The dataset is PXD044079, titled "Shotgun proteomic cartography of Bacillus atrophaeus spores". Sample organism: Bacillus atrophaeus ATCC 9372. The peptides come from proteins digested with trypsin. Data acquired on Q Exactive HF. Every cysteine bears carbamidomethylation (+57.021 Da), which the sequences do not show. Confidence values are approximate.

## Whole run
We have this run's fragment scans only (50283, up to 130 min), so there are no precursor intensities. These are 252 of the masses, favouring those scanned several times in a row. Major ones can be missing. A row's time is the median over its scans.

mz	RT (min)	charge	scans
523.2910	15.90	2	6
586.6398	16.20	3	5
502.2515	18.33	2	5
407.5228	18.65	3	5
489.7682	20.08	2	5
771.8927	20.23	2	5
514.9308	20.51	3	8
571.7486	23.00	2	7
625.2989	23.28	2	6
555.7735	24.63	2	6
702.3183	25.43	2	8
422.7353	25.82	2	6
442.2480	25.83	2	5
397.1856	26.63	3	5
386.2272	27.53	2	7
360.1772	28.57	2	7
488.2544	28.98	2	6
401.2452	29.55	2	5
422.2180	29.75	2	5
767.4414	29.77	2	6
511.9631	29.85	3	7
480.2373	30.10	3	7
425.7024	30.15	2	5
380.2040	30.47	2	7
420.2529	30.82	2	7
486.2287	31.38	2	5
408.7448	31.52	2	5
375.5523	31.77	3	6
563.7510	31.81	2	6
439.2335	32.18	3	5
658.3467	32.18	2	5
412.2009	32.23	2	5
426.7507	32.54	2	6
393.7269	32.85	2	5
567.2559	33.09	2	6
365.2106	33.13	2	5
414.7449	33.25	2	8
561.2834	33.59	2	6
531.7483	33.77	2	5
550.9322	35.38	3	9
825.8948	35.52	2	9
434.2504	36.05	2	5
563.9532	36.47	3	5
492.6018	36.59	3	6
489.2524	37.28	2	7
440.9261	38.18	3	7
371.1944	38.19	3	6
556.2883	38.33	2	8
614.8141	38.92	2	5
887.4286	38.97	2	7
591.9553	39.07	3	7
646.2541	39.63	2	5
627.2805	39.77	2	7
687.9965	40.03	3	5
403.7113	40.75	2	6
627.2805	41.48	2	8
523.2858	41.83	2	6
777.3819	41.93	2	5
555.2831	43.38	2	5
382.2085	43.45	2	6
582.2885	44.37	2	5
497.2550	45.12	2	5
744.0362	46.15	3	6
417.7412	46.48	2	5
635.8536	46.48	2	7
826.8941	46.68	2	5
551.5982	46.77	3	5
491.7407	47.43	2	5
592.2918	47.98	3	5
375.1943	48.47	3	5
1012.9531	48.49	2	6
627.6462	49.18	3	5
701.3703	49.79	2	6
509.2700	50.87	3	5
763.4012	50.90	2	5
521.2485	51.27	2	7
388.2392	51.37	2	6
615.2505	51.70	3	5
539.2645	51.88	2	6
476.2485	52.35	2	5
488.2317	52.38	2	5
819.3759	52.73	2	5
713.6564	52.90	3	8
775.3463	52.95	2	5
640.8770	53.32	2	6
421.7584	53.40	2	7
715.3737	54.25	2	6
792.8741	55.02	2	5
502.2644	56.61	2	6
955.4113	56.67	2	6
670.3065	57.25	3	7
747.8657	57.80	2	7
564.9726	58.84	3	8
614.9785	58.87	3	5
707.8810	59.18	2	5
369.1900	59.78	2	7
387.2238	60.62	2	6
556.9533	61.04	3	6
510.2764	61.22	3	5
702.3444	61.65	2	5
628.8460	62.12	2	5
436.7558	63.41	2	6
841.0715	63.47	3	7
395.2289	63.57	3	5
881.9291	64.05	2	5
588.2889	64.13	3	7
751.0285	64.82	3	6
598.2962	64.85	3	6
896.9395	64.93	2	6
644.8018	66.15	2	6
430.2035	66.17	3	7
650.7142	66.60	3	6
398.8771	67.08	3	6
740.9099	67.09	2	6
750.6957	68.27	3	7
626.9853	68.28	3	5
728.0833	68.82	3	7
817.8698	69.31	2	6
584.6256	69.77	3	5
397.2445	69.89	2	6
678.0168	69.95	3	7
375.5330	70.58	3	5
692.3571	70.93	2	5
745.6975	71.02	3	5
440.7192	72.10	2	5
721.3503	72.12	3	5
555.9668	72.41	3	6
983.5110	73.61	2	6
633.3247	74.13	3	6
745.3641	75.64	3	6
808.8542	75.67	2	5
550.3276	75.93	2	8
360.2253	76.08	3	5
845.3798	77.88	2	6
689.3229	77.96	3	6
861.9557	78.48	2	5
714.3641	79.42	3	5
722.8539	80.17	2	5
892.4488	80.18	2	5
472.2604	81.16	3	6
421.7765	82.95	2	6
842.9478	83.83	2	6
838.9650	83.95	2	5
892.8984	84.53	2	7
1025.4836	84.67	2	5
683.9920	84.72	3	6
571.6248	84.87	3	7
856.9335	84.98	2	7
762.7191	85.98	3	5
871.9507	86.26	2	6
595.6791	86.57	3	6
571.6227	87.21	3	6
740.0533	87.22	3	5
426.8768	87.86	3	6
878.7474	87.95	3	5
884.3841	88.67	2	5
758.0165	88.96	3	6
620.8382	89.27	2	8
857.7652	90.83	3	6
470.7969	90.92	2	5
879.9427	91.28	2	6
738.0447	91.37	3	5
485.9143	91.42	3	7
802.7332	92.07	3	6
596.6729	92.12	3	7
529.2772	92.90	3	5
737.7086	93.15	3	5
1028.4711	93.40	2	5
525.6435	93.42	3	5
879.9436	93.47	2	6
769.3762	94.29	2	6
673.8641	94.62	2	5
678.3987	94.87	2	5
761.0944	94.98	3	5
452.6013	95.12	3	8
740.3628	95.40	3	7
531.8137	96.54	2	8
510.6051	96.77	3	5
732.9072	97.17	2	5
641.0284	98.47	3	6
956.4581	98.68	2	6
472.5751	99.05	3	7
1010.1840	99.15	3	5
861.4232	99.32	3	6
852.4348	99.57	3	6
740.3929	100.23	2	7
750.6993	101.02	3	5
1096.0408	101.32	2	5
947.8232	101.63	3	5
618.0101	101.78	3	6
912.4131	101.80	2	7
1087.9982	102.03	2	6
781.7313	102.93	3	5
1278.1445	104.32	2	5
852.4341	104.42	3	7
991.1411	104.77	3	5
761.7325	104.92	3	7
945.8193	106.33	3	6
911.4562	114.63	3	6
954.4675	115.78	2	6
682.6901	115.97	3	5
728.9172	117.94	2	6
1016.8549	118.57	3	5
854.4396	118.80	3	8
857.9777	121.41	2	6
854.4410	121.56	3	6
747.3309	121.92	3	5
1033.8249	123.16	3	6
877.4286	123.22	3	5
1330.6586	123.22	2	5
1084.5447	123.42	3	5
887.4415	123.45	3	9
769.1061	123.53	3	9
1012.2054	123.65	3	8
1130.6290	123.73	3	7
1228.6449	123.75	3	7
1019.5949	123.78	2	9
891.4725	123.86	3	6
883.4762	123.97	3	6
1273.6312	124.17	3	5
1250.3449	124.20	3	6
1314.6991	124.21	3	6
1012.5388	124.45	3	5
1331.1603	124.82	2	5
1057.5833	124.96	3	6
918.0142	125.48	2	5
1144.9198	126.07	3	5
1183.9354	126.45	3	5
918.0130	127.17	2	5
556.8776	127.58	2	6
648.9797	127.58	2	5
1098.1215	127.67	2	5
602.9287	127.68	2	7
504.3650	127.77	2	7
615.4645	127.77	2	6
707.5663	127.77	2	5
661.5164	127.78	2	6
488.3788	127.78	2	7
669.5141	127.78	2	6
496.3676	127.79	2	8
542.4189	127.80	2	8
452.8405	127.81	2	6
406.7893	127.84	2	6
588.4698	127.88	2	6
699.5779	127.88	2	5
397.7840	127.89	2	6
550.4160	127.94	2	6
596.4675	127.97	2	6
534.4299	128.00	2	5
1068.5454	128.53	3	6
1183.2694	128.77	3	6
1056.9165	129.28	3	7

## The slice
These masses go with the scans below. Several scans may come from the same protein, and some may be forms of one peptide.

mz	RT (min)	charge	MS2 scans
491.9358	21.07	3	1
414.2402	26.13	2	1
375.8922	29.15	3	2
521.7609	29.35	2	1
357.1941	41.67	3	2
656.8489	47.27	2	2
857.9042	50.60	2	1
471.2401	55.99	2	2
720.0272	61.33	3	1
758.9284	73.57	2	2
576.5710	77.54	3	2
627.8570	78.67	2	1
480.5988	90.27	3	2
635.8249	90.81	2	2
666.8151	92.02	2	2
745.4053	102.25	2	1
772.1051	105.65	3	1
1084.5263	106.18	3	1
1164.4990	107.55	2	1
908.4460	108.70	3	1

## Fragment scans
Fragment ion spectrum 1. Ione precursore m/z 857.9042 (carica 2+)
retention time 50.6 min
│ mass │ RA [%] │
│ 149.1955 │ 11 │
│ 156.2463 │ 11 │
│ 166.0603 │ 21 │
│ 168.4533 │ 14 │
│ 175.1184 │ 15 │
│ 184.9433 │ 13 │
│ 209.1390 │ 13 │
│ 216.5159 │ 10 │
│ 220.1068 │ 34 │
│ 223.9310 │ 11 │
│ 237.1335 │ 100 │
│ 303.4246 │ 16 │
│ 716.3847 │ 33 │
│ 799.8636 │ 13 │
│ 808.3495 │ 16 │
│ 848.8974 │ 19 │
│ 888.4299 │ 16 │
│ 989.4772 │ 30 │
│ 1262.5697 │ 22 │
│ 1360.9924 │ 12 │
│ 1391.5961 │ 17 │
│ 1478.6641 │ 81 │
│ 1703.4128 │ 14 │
Candidate: VHSECLTGDVFASHR
Reliability: 90%
Protein: Riboflavin biosynthesis protein RibBA (ribBA, A0ABM5LY42)
Marked peaks:
175.1184 → y1
209.1390 → a2
237.1335 → b2
716.3847 → y6
848.8974 → parent-H2O 2+
888.4299 → y8
989.4772 → y9
1478.6641 → y13

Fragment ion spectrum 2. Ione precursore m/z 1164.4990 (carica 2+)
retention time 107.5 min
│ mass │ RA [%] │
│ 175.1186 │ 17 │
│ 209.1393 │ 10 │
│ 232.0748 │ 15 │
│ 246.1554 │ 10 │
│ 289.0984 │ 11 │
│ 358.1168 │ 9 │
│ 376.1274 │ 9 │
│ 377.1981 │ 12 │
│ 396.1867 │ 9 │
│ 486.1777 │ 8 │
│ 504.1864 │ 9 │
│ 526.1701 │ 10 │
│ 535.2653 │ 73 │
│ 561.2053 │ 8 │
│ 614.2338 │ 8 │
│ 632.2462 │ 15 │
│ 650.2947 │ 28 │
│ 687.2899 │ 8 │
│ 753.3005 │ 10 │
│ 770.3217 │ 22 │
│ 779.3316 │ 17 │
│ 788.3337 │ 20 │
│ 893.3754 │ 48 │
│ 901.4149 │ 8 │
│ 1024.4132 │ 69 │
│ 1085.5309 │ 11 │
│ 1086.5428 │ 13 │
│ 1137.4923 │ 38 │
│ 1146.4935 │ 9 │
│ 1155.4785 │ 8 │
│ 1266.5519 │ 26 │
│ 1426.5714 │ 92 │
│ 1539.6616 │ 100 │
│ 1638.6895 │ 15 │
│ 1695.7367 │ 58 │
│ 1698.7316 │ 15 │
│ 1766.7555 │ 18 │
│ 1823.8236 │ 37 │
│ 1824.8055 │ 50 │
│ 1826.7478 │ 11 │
Candidate: ACGSQGAGVICEIMNEDGTMAR at M+1
Reliability: 99%
Protein: Riboflavin biosynthesis protein RibBA (ribBA, A0ABM5LY42)
Marked peaks:
175.1186 → y1
232.0748 → b2
246.1554 → y2
289.0984 → b3
358.1168 → b4-H2O
376.1274 → b4
377.1981 → y3
486.1777 → b5-H2O
504.1864 → b5
535.2653 → y5
561.2053 → b6
614.2338 → b7-H2O
632.2462 → b7
650.2947 → y6
770.3217 → y13 2+
779.3316 → y7
788.3337 → b9
893.3754 → y8
901.4149 → b10
1024.4132 → y9
1137.4923 → y10
1155.4785 → parent-NH3 2+
1266.5519 → y11
1426.5714 → y12
1539.6616 → y13
1695.7367 → y15
1766.7555 → y16
1823.8236 → y17

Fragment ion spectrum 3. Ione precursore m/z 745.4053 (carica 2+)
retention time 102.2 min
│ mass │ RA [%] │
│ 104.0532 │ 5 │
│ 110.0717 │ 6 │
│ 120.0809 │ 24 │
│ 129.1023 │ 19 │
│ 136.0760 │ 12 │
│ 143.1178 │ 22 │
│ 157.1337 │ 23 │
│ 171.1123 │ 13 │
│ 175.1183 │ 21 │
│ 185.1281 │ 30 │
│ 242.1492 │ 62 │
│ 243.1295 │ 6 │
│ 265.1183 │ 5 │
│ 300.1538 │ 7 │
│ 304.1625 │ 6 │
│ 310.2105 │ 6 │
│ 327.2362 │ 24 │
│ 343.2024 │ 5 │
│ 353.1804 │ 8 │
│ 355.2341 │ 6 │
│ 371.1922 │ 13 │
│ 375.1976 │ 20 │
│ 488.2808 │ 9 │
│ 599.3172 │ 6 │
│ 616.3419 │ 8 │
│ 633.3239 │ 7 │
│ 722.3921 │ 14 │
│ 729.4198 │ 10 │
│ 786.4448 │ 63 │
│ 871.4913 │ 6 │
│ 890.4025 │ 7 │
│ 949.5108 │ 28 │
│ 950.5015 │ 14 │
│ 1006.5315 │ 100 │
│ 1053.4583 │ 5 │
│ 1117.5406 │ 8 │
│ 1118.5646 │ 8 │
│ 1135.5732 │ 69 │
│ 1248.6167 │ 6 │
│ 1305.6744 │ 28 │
Candidate: IAGLEGYGLQIAER
Reliability: 99%
Protein: Riboflavin biosynthesis protein RibBA (ribBA, A0ABM5LY42)
Marked peaks:
136.0760 → immonium Y
143.1178 → int(GL-CO)
157.1337 → a2
171.1123 → int(GL)
175.1183 → y1
185.1281 → b2
242.1492 → b3
300.1538 → int(GLE)
304.1625 → y2
327.2362 → a4
355.2341 → b4
371.1922 → int(AGLE)
375.1976 → y3
488.2808 → y4
599.3172 → y5-NH3
616.3419 → y5
729.4198 → y6
786.4448 → y7
949.5108 → y8
1006.5315 → y9
1135.5732 → y10
1305.6744 → y12

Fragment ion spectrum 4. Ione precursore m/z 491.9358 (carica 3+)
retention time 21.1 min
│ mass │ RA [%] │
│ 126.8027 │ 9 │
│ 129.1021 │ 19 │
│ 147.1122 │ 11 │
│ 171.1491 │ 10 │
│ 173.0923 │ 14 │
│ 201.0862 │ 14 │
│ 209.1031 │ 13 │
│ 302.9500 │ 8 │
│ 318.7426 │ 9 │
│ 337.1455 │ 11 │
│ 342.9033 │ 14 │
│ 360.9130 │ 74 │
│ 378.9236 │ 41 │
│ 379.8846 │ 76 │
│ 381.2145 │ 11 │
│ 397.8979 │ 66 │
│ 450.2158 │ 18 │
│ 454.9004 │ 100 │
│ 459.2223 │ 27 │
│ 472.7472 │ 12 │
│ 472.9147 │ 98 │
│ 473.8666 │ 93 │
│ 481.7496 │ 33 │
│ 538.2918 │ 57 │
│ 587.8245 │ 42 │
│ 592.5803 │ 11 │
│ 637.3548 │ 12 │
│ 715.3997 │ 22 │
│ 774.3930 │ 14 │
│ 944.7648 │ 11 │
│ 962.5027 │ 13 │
Candidate: EAVVLSGKEREEK
Reliability: 90%
Protein: cysteine desulfurase (BATR1942_11480, A0ABN3ZG14)
Marked peaks:
129.1021 → y1-H2O
147.1122 → y1
173.0923 → a2
201.0862 → b2
381.2145 → b4-H2O
472.7472 → y8-H2O 2+
481.7496 → y8 2+
538.2918 → y9 2+
587.8245 → y10 2+
637.3548 → y11 2+
962.5027 → y8

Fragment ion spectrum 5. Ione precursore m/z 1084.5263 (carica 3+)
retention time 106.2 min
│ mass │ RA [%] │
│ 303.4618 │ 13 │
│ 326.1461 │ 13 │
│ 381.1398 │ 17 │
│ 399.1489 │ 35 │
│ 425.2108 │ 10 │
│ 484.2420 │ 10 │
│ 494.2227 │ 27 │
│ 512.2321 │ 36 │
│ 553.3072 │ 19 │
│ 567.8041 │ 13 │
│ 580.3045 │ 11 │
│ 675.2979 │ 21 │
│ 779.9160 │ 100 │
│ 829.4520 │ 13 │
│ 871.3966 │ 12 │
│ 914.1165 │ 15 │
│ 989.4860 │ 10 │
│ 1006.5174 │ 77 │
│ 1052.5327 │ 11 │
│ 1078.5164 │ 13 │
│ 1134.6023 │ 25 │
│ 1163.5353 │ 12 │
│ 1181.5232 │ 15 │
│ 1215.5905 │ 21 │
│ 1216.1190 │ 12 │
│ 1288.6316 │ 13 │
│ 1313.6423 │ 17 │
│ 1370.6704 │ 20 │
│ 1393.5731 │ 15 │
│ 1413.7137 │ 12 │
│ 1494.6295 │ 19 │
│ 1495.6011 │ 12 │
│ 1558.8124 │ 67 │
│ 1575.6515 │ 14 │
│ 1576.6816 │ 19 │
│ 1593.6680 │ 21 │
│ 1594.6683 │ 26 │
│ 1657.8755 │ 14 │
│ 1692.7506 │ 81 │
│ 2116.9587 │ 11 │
Candidate: not identified

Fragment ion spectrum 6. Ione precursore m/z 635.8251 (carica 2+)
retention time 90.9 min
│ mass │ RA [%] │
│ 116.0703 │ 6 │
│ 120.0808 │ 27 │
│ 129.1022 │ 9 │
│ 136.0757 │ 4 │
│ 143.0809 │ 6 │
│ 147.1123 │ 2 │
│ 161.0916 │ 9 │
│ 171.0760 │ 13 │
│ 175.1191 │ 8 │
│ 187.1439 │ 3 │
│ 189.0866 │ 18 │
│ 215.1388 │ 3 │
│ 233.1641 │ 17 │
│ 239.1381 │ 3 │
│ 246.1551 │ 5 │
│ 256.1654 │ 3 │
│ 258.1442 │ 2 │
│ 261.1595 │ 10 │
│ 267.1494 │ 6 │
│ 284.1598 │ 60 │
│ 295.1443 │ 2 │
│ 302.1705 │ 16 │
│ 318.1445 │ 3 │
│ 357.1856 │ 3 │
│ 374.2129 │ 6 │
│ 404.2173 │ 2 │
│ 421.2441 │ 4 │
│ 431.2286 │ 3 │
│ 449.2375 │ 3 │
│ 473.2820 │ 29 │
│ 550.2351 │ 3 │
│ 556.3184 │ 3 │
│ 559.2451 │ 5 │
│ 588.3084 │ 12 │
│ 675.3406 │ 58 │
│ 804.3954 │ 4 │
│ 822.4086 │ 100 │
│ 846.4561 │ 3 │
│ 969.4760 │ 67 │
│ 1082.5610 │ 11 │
Candidate: STLFFSDVQAR
Reliability: 99%
Protein: Aryl-phospho-beta-d-glucosidase (BATR1942_17655, A0ABN3ZHN1)
Marked peaks:
120.0808 → immonium F
161.0916 → a2
171.0760 → b2-H2O
175.1191 → y1
187.1439 → int(TL-CO)
189.0866 → b2
215.1388 → int(TL)
233.1641 → int(LF-CO)
246.1551 → y2
261.1595 → int(LF)
267.1494 → int(FF-CO)
284.1598 → b3-H2O
295.1443 → int(FF)
302.1705 → b3
357.1856 → y3-NH3
374.2129 → y3
421.2441 → a4
431.2286 → b4-H2O
449.2375 → b4
473.2820 → y4
588.3084 → y5
675.3406 → y6
804.3954 → y7-H2O
822.4086 → y7
969.4760 → y8
1082.5610 → y9

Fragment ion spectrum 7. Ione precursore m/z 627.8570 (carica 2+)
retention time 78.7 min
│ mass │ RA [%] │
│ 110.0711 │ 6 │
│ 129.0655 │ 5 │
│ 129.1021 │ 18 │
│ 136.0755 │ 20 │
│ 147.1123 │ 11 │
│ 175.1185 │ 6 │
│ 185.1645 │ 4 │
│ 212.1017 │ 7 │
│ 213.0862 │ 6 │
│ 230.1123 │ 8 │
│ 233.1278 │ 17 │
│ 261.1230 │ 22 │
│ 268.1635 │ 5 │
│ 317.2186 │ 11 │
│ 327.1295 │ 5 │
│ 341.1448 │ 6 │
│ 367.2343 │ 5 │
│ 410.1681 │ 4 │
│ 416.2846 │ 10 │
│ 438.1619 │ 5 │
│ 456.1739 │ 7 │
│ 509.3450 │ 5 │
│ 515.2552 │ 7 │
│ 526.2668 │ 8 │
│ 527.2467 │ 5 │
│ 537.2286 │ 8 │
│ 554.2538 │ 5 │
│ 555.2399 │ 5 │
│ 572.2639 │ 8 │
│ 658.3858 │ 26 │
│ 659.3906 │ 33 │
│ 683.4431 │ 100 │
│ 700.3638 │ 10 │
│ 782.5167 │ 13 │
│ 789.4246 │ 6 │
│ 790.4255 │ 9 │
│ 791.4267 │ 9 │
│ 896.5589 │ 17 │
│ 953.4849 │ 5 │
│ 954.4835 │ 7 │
Candidate: AGTENVPGIVGLK
Reliability: 99%
Protein: cysteine desulfurase (BATR1942_11480, A0ABN3ZG14)
Marked peaks:
129.0655 → b2
129.1021 → y1-H2O
147.1123 → y1
212.1017 → b3-H2O
230.1123 → b3
268.1635 → int(PGI)
317.2186 → y3
341.1448 → b4-H2O
367.2343 → int(VPGI)
416.2846 → y4
456.1739 → b5-NH3
554.2538 → b6-H2O
555.2399 → b6-NH3
572.2639 → b6
683.4431 → y7
782.5167 → y8
896.5589 → y9

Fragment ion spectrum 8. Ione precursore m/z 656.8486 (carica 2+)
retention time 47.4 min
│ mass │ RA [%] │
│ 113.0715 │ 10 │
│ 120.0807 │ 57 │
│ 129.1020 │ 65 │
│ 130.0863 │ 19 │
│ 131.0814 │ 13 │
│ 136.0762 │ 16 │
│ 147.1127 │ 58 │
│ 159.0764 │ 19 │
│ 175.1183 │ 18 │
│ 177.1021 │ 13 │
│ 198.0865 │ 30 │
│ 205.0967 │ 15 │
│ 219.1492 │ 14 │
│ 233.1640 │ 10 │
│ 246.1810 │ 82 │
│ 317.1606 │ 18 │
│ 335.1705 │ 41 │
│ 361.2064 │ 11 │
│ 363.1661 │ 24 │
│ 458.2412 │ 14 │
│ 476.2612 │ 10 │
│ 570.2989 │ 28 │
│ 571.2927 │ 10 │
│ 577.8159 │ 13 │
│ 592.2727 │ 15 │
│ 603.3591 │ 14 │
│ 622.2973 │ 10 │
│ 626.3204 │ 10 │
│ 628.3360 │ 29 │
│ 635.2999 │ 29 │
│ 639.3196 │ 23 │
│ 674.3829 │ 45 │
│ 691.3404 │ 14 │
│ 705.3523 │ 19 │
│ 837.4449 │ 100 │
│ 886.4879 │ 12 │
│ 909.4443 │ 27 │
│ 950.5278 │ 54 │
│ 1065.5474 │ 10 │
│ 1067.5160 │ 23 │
Candidate: GTGFLYANKDVK
Reliability: 99%
Protein: cysteine desulfurase (BATR1942_11480, A0ABN3ZG14)
Marked peaks:
120.0807 → immonium F
129.1020 → y1-H2O
130.0863 → y1-NH3
131.0814 → a2
136.0762 → immonium Y
147.1127 → y1
159.0764 → b2
177.1021 → int(GF-CO)
198.0865 → b3-H2O
205.0967 → int(GF)
246.1810 → y2
335.1705 → a4
361.2064 → y3
363.1661 → b4
458.2412 → b5-H2O
577.8159 → y10 2+
628.3360 → y11 2+
639.3196 → b6
674.3829 → y6
837.4449 → y7
950.5278 → y8
1067.5160 → b10

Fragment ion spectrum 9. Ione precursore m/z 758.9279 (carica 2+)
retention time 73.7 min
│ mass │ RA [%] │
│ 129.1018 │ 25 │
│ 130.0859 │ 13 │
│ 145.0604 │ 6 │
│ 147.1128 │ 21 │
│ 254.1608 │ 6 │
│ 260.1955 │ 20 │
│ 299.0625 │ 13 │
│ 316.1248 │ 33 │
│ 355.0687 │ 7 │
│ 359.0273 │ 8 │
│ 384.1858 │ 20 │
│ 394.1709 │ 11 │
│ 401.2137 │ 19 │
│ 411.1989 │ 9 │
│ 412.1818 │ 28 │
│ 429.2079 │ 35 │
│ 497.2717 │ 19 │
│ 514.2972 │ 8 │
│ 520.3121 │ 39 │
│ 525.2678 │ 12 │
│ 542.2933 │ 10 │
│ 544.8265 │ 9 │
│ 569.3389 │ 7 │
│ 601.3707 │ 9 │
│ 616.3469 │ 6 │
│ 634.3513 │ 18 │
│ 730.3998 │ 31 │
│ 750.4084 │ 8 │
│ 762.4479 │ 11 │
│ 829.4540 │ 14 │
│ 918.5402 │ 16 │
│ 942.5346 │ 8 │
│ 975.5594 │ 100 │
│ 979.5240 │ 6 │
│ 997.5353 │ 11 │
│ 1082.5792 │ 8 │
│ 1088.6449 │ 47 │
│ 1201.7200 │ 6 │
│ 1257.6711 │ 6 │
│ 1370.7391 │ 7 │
Candidate: SGGNLLGGVKNPYLK
Reliability: 99%
Protein: Aryl-phospho-beta-d-glucosidase (BATR1942_17655, A0ABN3ZHN1)
Marked peaks:
129.1018 → y1-H2O
130.0859 → y1-NH3
145.0604 → b2
147.1128 → y1
260.1955 → y2
316.1248 → b4
401.2137 → a5
411.1989 → b5-H2O
412.1818 → b5-NH3
429.2079 → b5
514.2972 → a6
520.3121 → y4
525.2678 → b6-NH3
542.2933 → b6
544.8265 → y10 2+
601.3707 → y11 2+
634.3513 → y5
750.4084 → parent-NH3 2+
762.4479 → y6
918.5402 → y8
975.5594 → y9
979.5240 → b11-H2O
997.5353 → b11
1088.6449 → y10
1201.7200 → y11
1370.7391 → b14

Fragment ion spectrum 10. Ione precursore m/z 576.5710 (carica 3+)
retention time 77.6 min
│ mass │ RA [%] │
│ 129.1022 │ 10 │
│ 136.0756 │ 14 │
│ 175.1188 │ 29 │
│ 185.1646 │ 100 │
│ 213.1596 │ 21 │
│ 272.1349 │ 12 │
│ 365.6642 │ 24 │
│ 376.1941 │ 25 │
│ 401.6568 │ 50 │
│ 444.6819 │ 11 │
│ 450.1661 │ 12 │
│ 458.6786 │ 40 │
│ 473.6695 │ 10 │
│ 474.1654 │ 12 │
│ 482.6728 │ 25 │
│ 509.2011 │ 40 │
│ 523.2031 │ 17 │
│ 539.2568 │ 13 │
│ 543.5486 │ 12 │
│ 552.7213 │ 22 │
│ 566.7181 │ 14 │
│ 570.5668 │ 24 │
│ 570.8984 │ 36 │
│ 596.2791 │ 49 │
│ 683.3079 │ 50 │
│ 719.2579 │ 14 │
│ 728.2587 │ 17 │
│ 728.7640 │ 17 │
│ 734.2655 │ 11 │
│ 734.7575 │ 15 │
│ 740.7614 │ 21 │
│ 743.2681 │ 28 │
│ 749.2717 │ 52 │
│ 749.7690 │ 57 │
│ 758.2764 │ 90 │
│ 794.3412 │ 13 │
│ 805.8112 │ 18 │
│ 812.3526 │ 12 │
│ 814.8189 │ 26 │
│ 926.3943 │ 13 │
Candidate: not identified

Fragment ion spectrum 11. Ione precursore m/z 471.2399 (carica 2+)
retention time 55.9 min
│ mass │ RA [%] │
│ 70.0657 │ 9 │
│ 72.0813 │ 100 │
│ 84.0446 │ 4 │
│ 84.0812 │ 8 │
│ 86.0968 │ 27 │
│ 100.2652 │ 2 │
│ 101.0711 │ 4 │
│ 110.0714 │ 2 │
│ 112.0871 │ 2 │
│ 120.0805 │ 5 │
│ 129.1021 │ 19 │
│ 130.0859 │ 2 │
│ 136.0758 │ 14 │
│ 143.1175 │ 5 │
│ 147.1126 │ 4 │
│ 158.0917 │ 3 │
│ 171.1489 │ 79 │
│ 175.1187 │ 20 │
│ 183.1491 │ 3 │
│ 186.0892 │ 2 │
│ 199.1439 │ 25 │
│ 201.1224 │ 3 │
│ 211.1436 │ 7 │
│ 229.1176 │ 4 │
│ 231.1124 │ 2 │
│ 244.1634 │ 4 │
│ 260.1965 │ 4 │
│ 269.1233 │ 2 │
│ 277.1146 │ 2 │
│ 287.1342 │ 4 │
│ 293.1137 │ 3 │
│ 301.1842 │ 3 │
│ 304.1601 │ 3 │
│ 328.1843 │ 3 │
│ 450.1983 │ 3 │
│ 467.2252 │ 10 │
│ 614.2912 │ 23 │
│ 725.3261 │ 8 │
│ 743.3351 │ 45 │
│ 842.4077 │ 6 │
Candidate: VVEFYER
Reliability: 99%
Protein: Aryl-phospho-beta-d-glucosidase (BATR1942_17655, A0ABN3ZHN1)
Marked peaks:
72.0813 → immonium V
84.0446 → immonium E-H2O
112.0871 → immonium R-NH3
120.0805 → immonium F
136.0758 → immonium Y
158.0917 → y1-NH3
171.1489 → a2
175.1187 → y1
199.1439 → b2
201.1224 → int(VE-CO)
229.1176 → int(VE)
287.1342 → y2-NH3
293.1137 → int(YE)
304.1601 → y2
328.1843 → b3
450.1983 → y3-NH3
467.2252 → y3
614.2912 → y4
725.3261 → y5-H2O
743.3351 → y5
842.4077 → y6

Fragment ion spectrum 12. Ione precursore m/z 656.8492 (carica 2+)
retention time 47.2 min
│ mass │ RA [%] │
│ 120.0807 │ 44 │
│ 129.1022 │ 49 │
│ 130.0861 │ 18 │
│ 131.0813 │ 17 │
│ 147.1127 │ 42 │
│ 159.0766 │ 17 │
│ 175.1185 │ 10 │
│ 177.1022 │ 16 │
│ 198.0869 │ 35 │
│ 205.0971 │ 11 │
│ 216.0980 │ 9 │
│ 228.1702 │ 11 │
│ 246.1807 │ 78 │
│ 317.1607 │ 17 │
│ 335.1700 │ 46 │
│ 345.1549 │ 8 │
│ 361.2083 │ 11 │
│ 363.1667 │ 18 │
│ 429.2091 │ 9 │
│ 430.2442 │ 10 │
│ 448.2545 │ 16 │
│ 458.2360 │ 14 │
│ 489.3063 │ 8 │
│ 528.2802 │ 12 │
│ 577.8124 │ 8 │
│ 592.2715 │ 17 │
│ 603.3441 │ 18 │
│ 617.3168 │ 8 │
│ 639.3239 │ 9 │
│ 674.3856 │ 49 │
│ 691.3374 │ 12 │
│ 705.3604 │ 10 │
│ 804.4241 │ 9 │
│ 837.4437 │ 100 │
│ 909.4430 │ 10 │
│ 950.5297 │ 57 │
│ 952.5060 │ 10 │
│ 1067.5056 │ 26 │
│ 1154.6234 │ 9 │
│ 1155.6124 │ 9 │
The same precursor as scan 8 and at about the same time. Shared peaks include that scan's b10, y1, y2, y3, y6, y7, y8 and y10 2+.
Candidate: GTGFLYANKDVK
Reliability: 99%
Protein: cysteine desulfurase (BATR1942_11480, A0ABN3ZG14)
Marked peaks:
120.0807 → immonium F
129.1022 → y1-H2O
130.0861 → y1-NH3
131.0813 → a2
147.1127 → y1
159.0766 → b2
177.1022 → int(GF-CO)
198.0869 → b3-H2O
205.0971 → int(GF)
216.0980 → b3
228.1702 → y2-H2O
246.1807 → y2
335.1700 → a4
345.1549 → b4-H2O
361.2083 → y3
363.1667 → b4
429.2091 → int(ANKD)
458.2360 → b5-H2O
489.3063 → y4
577.8124 → y10 2+
603.3441 → y5
639.3239 → b6
674.3856 → y6
837.4437 → y7
950.5297 → y8
1067.5056 → b10
1154.6234 → y10

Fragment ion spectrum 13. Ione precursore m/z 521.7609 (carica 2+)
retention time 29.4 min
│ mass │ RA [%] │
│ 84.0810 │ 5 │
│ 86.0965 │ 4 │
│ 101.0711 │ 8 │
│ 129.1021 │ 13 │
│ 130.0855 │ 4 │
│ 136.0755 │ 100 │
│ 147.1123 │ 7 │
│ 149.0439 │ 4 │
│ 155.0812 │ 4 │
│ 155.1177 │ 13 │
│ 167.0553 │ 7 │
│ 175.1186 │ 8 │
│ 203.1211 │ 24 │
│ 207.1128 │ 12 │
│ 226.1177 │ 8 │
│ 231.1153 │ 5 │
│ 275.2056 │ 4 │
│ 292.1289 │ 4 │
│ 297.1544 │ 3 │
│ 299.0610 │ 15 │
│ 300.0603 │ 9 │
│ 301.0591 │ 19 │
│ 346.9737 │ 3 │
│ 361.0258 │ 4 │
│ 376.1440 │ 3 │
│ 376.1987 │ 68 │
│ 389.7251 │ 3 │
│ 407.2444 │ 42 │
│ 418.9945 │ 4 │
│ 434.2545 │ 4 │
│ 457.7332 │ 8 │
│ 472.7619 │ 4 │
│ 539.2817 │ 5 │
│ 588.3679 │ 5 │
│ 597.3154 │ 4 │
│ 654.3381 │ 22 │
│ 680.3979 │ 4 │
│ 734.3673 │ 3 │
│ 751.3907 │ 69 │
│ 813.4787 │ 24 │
Candidate: GAYPGYMKR
Reliability: 99%
Protein: Aryl-phospho-beta-d-glucosidase (BATR1942_17655, A0ABN3ZHN1)
Marked peaks:
84.0810 → immonium K-NH3
101.0711 → a2
136.0755 → immonium Y
155.0812 → int(PG)
175.1186 → y1
292.1289 → b3
376.1987 → y6 2+
434.2545 → y3
457.7332 → y7 2+
597.3154 → y4
654.3381 → y5
734.3673 → y6-NH3
751.3907 → y6

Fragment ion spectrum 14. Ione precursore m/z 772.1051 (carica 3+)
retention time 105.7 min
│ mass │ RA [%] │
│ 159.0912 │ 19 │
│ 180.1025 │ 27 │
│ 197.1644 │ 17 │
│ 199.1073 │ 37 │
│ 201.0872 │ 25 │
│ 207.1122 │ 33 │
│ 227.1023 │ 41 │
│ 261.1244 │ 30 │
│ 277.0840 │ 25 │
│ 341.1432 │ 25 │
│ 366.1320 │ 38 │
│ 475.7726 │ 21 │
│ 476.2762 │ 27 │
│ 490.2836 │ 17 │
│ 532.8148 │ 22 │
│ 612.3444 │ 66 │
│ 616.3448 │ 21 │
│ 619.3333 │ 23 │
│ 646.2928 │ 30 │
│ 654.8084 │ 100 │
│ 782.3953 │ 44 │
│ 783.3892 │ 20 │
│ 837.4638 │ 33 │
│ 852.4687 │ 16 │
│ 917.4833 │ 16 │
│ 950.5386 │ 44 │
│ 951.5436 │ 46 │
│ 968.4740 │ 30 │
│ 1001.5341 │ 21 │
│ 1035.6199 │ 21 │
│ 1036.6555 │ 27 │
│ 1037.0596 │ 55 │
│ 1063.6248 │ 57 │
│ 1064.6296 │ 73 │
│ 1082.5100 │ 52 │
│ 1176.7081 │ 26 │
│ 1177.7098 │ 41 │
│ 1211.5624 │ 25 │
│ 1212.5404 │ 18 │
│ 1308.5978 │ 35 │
Candidate: KIAGLEGYGLQIAERVPLQMK
Reliability: 60%
Protein: Riboflavin biosynthesis protein RibBA (ribBA, A0ABM5LY42), if the peptide is right
Marked peaks:
261.1244 → y2-NH3
616.3448 → y5
1001.5341 → y18 2+
1037.0596 → y19 2+
Further peaks fit a co-eluting peptide: FSPENWYETIEK, charge 2, m/z 771.86; its peaks: y4 490.2836, y5 619.3333, y6 782.3953, y7 968.4740, y8 1082.5100, y9 1211.5624

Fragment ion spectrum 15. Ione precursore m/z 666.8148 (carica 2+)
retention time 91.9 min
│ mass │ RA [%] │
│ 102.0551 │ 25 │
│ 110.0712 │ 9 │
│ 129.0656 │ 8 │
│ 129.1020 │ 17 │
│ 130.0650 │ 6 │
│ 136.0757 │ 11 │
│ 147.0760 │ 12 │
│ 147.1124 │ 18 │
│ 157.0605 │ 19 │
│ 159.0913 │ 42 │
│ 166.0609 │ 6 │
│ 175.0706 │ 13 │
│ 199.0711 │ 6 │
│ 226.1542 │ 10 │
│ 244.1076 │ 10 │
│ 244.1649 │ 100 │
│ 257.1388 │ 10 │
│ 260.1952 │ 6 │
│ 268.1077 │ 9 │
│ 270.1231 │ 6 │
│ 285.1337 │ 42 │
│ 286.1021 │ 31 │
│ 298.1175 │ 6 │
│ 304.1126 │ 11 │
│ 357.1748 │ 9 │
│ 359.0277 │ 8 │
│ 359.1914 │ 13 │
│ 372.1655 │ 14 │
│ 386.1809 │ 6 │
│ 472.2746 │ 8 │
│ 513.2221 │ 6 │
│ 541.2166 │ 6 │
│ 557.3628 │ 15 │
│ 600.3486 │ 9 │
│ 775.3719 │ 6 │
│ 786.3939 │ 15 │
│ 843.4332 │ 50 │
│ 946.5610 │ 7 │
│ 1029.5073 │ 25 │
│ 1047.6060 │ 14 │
Candidate: SSEWGWQIDPK
Reliability: 99%
Protein: Aryl-phospho-beta-d-glucosidase (BATR1942_17655, A0ABN3ZHN1)
Marked peaks:
102.0551 → immonium E
129.1020 → y1-H2O
147.0760 → a2
147.1124 → y1
157.0605 → b2-H2O
159.0913 → immonium W
175.0706 → b2
226.1542 → y2-H2O
244.1076 → int(WG)
244.1649 → y2
286.1021 → b3-H2O
304.1126 → b3
357.1748 → int(QID)
359.1914 → y3
372.1655 → int(GWQ)
472.2746 → y4
843.4332 → y7
1029.5073 → y8

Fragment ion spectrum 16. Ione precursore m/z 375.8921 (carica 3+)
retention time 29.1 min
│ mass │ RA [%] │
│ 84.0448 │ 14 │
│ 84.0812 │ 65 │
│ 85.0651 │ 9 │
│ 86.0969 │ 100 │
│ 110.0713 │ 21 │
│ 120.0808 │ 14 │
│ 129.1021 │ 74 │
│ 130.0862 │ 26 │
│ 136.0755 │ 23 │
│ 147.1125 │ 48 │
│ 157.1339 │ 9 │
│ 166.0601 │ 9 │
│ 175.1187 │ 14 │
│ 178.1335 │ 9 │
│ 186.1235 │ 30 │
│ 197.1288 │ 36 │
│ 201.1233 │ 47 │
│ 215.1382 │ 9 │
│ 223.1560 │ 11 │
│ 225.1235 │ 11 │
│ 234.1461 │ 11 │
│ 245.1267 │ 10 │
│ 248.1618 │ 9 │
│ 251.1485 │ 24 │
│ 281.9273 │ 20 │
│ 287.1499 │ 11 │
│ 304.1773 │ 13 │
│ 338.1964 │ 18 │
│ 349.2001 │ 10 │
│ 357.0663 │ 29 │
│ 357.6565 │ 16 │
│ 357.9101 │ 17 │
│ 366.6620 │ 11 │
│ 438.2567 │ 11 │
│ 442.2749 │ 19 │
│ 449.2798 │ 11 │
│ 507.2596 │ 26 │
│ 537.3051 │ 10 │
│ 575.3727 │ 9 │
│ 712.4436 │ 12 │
Candidate: DLGKHIITTK
Reliability: 85%
Protein: cysteine desulfurase (BATR1942_11480, A0ABN3ZG14)
Marked peaks:
84.0812 → immonium K-NH3
86.0969 → immonium L/I
110.0713 → immonium H
129.1021 → y1-H2O
130.0862 → y1-NH3
147.1125 → y1
201.1233 → a2
248.1618 → y2
449.2798 → y8 2+
575.3727 → y5
712.4436 → y6

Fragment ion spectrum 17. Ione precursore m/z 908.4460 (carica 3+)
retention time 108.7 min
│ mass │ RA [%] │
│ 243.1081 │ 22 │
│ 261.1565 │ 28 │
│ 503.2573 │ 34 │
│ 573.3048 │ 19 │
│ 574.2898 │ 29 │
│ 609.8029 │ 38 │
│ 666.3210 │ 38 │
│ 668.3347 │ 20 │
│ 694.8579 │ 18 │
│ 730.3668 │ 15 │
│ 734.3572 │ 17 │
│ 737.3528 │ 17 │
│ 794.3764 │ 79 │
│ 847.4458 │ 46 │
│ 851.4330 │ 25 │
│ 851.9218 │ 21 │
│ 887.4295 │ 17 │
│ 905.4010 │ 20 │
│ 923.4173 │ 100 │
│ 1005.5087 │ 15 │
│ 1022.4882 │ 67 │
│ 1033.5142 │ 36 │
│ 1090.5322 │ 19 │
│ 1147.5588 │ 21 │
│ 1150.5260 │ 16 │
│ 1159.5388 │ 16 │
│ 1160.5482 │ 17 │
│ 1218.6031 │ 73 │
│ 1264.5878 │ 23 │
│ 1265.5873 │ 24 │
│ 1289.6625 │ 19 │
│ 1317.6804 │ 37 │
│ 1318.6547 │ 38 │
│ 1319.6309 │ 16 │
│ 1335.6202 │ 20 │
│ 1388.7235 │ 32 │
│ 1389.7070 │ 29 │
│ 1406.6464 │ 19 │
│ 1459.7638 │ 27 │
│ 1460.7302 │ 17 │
Candidate: RFPEGFLWGGAVAANQVEGAYNQGGK
Reliability: 99%
Protein: Aryl-phospho-beta-d-glucosidase (BATR1942_17655, A0ABN3ZHN1)
Marked peaks:
243.1081 → int(NQ)
261.1565 → y3
503.2573 → y5
574.2898 → b10 2+
609.8029 → b11 2+
666.3210 → y6
694.8579 → b13 2+
730.3668 → b14 2+
734.3572 → b6
737.3528 → y7
794.3764 → y8
847.4458 → b7
851.4330 → b16 2+
905.4010 → y9-H2O
923.4173 → y9
1022.4882 → y10
1033.5142 → b8
1090.5322 → b9
1147.5588 → b10
1150.5260 → y11
1159.5388 → b22-NH3 2+
1218.6031 → b11
1264.5878 → y12
1265.5873 → y12 M+1
1317.6804 → b12
1335.6202 → y13
1388.7235 → b13
1406.6464 → y14
1459.7638 → b14

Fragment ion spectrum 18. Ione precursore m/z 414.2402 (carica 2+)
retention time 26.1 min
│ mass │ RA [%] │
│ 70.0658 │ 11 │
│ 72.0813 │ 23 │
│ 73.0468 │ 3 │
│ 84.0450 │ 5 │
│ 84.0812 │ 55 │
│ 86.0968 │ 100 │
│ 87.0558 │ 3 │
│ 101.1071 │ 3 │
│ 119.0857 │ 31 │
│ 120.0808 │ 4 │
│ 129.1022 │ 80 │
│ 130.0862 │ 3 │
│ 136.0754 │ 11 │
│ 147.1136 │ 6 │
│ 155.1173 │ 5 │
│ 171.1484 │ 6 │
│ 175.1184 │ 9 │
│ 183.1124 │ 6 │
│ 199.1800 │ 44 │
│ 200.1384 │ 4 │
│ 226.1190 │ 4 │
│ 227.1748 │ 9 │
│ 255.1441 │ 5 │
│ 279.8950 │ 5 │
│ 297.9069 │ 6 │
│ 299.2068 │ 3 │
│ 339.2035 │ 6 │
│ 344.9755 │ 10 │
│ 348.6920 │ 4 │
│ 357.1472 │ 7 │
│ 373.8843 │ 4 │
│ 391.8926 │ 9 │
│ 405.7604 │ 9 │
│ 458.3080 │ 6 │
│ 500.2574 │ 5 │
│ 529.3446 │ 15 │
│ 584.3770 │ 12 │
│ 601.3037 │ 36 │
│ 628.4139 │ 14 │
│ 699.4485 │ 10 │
Candidate: LLTNNPR
Reliability: 90%
Protein: Riboflavin biosynthesis protein RibBA (ribBA, A0ABM5LY42)
Marked peaks:
70.0658 → immonium P
86.0968 → immonium L/I
87.0558 → immonium N
175.1184 → y1
199.1800 → a2
227.1748 → b2
255.1441 → y2-NH3
348.6920 → y6-H2O 2+
500.2574 → y4
601.3037 → y5
Further peaks fit a co-eluting peptide: KAVAVALR, charge 2, m/z 414.28; its peaks: b2 200.1384, b3 299.2068, y4 458.3080, y5 529.3446, y6 628.4139, y7 699.4485

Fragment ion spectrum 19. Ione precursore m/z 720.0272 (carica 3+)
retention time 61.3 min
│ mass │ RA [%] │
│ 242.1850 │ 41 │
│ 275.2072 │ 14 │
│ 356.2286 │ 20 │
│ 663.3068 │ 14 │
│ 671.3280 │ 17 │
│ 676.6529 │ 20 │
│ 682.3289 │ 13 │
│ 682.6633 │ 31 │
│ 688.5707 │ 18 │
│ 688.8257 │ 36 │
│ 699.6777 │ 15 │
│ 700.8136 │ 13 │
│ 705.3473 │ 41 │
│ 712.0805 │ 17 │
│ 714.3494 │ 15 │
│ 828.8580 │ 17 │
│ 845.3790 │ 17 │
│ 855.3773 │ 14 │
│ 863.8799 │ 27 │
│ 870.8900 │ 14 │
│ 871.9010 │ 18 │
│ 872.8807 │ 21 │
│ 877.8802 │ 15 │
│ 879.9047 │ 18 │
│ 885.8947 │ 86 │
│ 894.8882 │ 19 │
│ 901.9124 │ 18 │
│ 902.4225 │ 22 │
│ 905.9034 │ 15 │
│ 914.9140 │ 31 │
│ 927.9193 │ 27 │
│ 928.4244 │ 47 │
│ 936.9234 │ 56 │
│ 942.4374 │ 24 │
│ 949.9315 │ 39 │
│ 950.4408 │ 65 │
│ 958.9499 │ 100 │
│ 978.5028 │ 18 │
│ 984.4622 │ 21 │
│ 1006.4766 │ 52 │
Candidate: unidentified

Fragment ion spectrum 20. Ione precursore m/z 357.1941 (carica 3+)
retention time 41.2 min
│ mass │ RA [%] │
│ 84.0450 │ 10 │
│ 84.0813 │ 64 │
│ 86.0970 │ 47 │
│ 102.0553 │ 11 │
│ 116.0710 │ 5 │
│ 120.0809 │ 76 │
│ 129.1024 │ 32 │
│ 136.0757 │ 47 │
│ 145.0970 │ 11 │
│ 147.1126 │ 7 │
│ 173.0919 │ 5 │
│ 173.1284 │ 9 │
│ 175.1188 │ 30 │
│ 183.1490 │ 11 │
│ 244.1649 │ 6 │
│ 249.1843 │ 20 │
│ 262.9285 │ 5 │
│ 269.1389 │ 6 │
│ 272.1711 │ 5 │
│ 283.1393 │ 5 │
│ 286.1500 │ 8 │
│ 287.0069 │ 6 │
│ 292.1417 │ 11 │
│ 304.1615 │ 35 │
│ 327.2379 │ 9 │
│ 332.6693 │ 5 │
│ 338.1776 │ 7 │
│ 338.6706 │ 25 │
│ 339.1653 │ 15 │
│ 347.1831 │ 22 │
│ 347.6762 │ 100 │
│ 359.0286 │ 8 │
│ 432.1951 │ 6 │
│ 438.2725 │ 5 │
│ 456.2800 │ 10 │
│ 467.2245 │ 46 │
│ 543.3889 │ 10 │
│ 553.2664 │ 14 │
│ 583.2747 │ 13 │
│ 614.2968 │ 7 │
Relative to scan 11, the neutral mass is about 128.10 Da heavier. The peaks in common include that scan's y1, y2, y3 and y4. Moved by the same mass: scan 11's b2 to 327.2379 (b3 here), b3 to 456.2800 (b4 here).
Candidate: KVVEFYER
Reliability: 99%
Protein: Aryl-phospho-beta-d-glucosidase (BATR1942_17655, A0ABN3ZHN1)
Marked peaks:
84.0450 → immonium E-H2O
84.0813 → immonium K-NH3
102.0553 → immonium E
120.0809 → immonium F
136.0757 → immonium Y
175.1188 → y1
286.1500 → y2-H2O
304.1615 → y2
327.2379 → b3
438.2725 → b4-H2O
456.2800 → b4
467.2245 → y3
614.2968 → y4

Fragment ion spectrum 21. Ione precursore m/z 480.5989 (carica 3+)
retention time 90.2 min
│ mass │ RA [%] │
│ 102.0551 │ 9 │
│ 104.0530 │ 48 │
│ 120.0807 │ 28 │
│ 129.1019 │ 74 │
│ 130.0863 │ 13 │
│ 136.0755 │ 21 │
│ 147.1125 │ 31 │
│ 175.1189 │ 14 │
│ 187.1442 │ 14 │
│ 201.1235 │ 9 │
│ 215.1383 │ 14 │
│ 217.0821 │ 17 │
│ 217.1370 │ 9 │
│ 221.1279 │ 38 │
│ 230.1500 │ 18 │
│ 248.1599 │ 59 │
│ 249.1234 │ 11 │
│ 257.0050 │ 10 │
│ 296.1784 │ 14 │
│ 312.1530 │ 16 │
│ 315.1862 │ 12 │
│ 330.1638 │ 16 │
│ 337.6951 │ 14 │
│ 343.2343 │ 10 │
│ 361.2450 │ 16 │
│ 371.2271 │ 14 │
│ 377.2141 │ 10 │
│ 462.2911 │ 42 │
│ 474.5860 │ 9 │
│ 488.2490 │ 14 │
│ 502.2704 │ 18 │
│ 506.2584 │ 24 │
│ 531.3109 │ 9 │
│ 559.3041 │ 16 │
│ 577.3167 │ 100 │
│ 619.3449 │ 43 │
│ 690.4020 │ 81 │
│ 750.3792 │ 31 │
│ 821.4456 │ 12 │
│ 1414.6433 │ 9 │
Candidate: TFKEIMIDTLTK
Reliability: 99%
Protein: cysteine desulfurase (BATR1942_11480, A0ABN3ZG14)
Marked peaks:
102.0551 → immonium E
104.0530 → immonium M
120.0807 → immonium F
129.1019 → y1-H2O
130.0863 → y1-NH3
147.1125 → y1
187.1442 → int(TL-CO)
215.1383 → int(TL)
217.0821 → int(DT)
221.1279 → a2
230.1500 → y2-H2O
248.1599 → y2
249.1234 → b2
312.1530 → int(IDT-H2O)
330.1638 → int(IDT)
343.2343 → y3-H2O
361.2450 → y3
371.2271 → int(KEI)
377.2141 → b3
462.2911 → y4
474.5860 → parent-H2O 3+
488.2490 → b4-H2O
502.2704 → int(KEIM)
506.2584 → b4
559.3041 → y5-H2O
577.3167 → y5
619.3449 → b5
690.4020 → y6
750.3792 → b6
821.4456 → y7

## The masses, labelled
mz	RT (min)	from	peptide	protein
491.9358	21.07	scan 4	EAVVLSGKEREEK	cysteine desulfurase (A0ABN3ZG14)
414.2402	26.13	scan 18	LLTNNPR	ribBA
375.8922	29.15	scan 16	DLGKHIITTK	cysteine desulfurase (A0ABN3ZG14)
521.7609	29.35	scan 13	GAYPGYMKR	Aryl-phospho-beta-d-glucosidase (A0ABN3ZHN1)
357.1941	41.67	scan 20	KVVEFYER	Aryl-phospho-beta-d-glucosidase (A0ABN3ZHN1)
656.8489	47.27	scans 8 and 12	GTGFLYANKDVK	cysteine desulfurase (A0ABN3ZG14)
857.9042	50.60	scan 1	VHSECLTGDVFASHR	ribBA
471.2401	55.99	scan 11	VVEFYER	Aryl-phospho-beta-d-glucosidase (A0ABN3ZHN1)
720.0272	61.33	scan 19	unknown	-
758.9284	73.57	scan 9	SGGNLLGGVKNPYLK	Aryl-phospho-beta-d-glucosidase (A0ABN3ZHN1)
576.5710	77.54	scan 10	unknown	-
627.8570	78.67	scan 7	AGTENVPGIVGLK	cysteine desulfurase (A0ABN3ZG14)
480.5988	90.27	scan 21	TFKEIMIDTLTK	cysteine desulfurase (A0ABN3ZG14)
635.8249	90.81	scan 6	STLFFSDVQAR	Aryl-phospho-beta-d-glucosidase (A0ABN3ZHN1)
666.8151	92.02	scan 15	SSEWGWQIDPK	Aryl-phospho-beta-d-glucosidase (A0ABN3ZHN1)
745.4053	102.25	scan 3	IAGLEGYGLQIAER	ribBA
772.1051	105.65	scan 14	KIAGLEGYGLQIAERVPLQMK (uncertain)	ribBA, if the peptide is right
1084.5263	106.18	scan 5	unknown	-
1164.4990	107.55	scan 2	ACGSQGAGVICEIMNEDGTMAR at M+1	ribBA
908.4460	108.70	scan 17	RFPEGFLWGGAVAANQVEGAYNQGGK	Aryl-phospho-beta-d-glucosidase (A0ABN3ZHN1)

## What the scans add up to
- Scans 1, 2, 3 and 18: 4 peptides of Riboflavin biosynthesis protein RibBA (ribBA, A0ABM5LY42). These scans cover residues 151-172, 252-266, 349-355 and 357-370 of its 398 residues. Scan 14 may belong here too.
- Scans 4, 7, 8, 12, 16 and 21: 5 peptides of cysteine desulfurase (BATR1942_11480, A0ABN3ZG14). These scans cover residues 88-97, 208-219, 235-260 and 266-277 of its 379 residues.
- Scans 6, 9, 11, 13, 15, 17 and 20: 7 peptides of Aryl-phospho-beta-d-glucosidase (BATR1942_17655, A0ABN3ZHN1). These scans cover residues 7-32, 147-154, 256-275 and 322-347 of its 469 residues.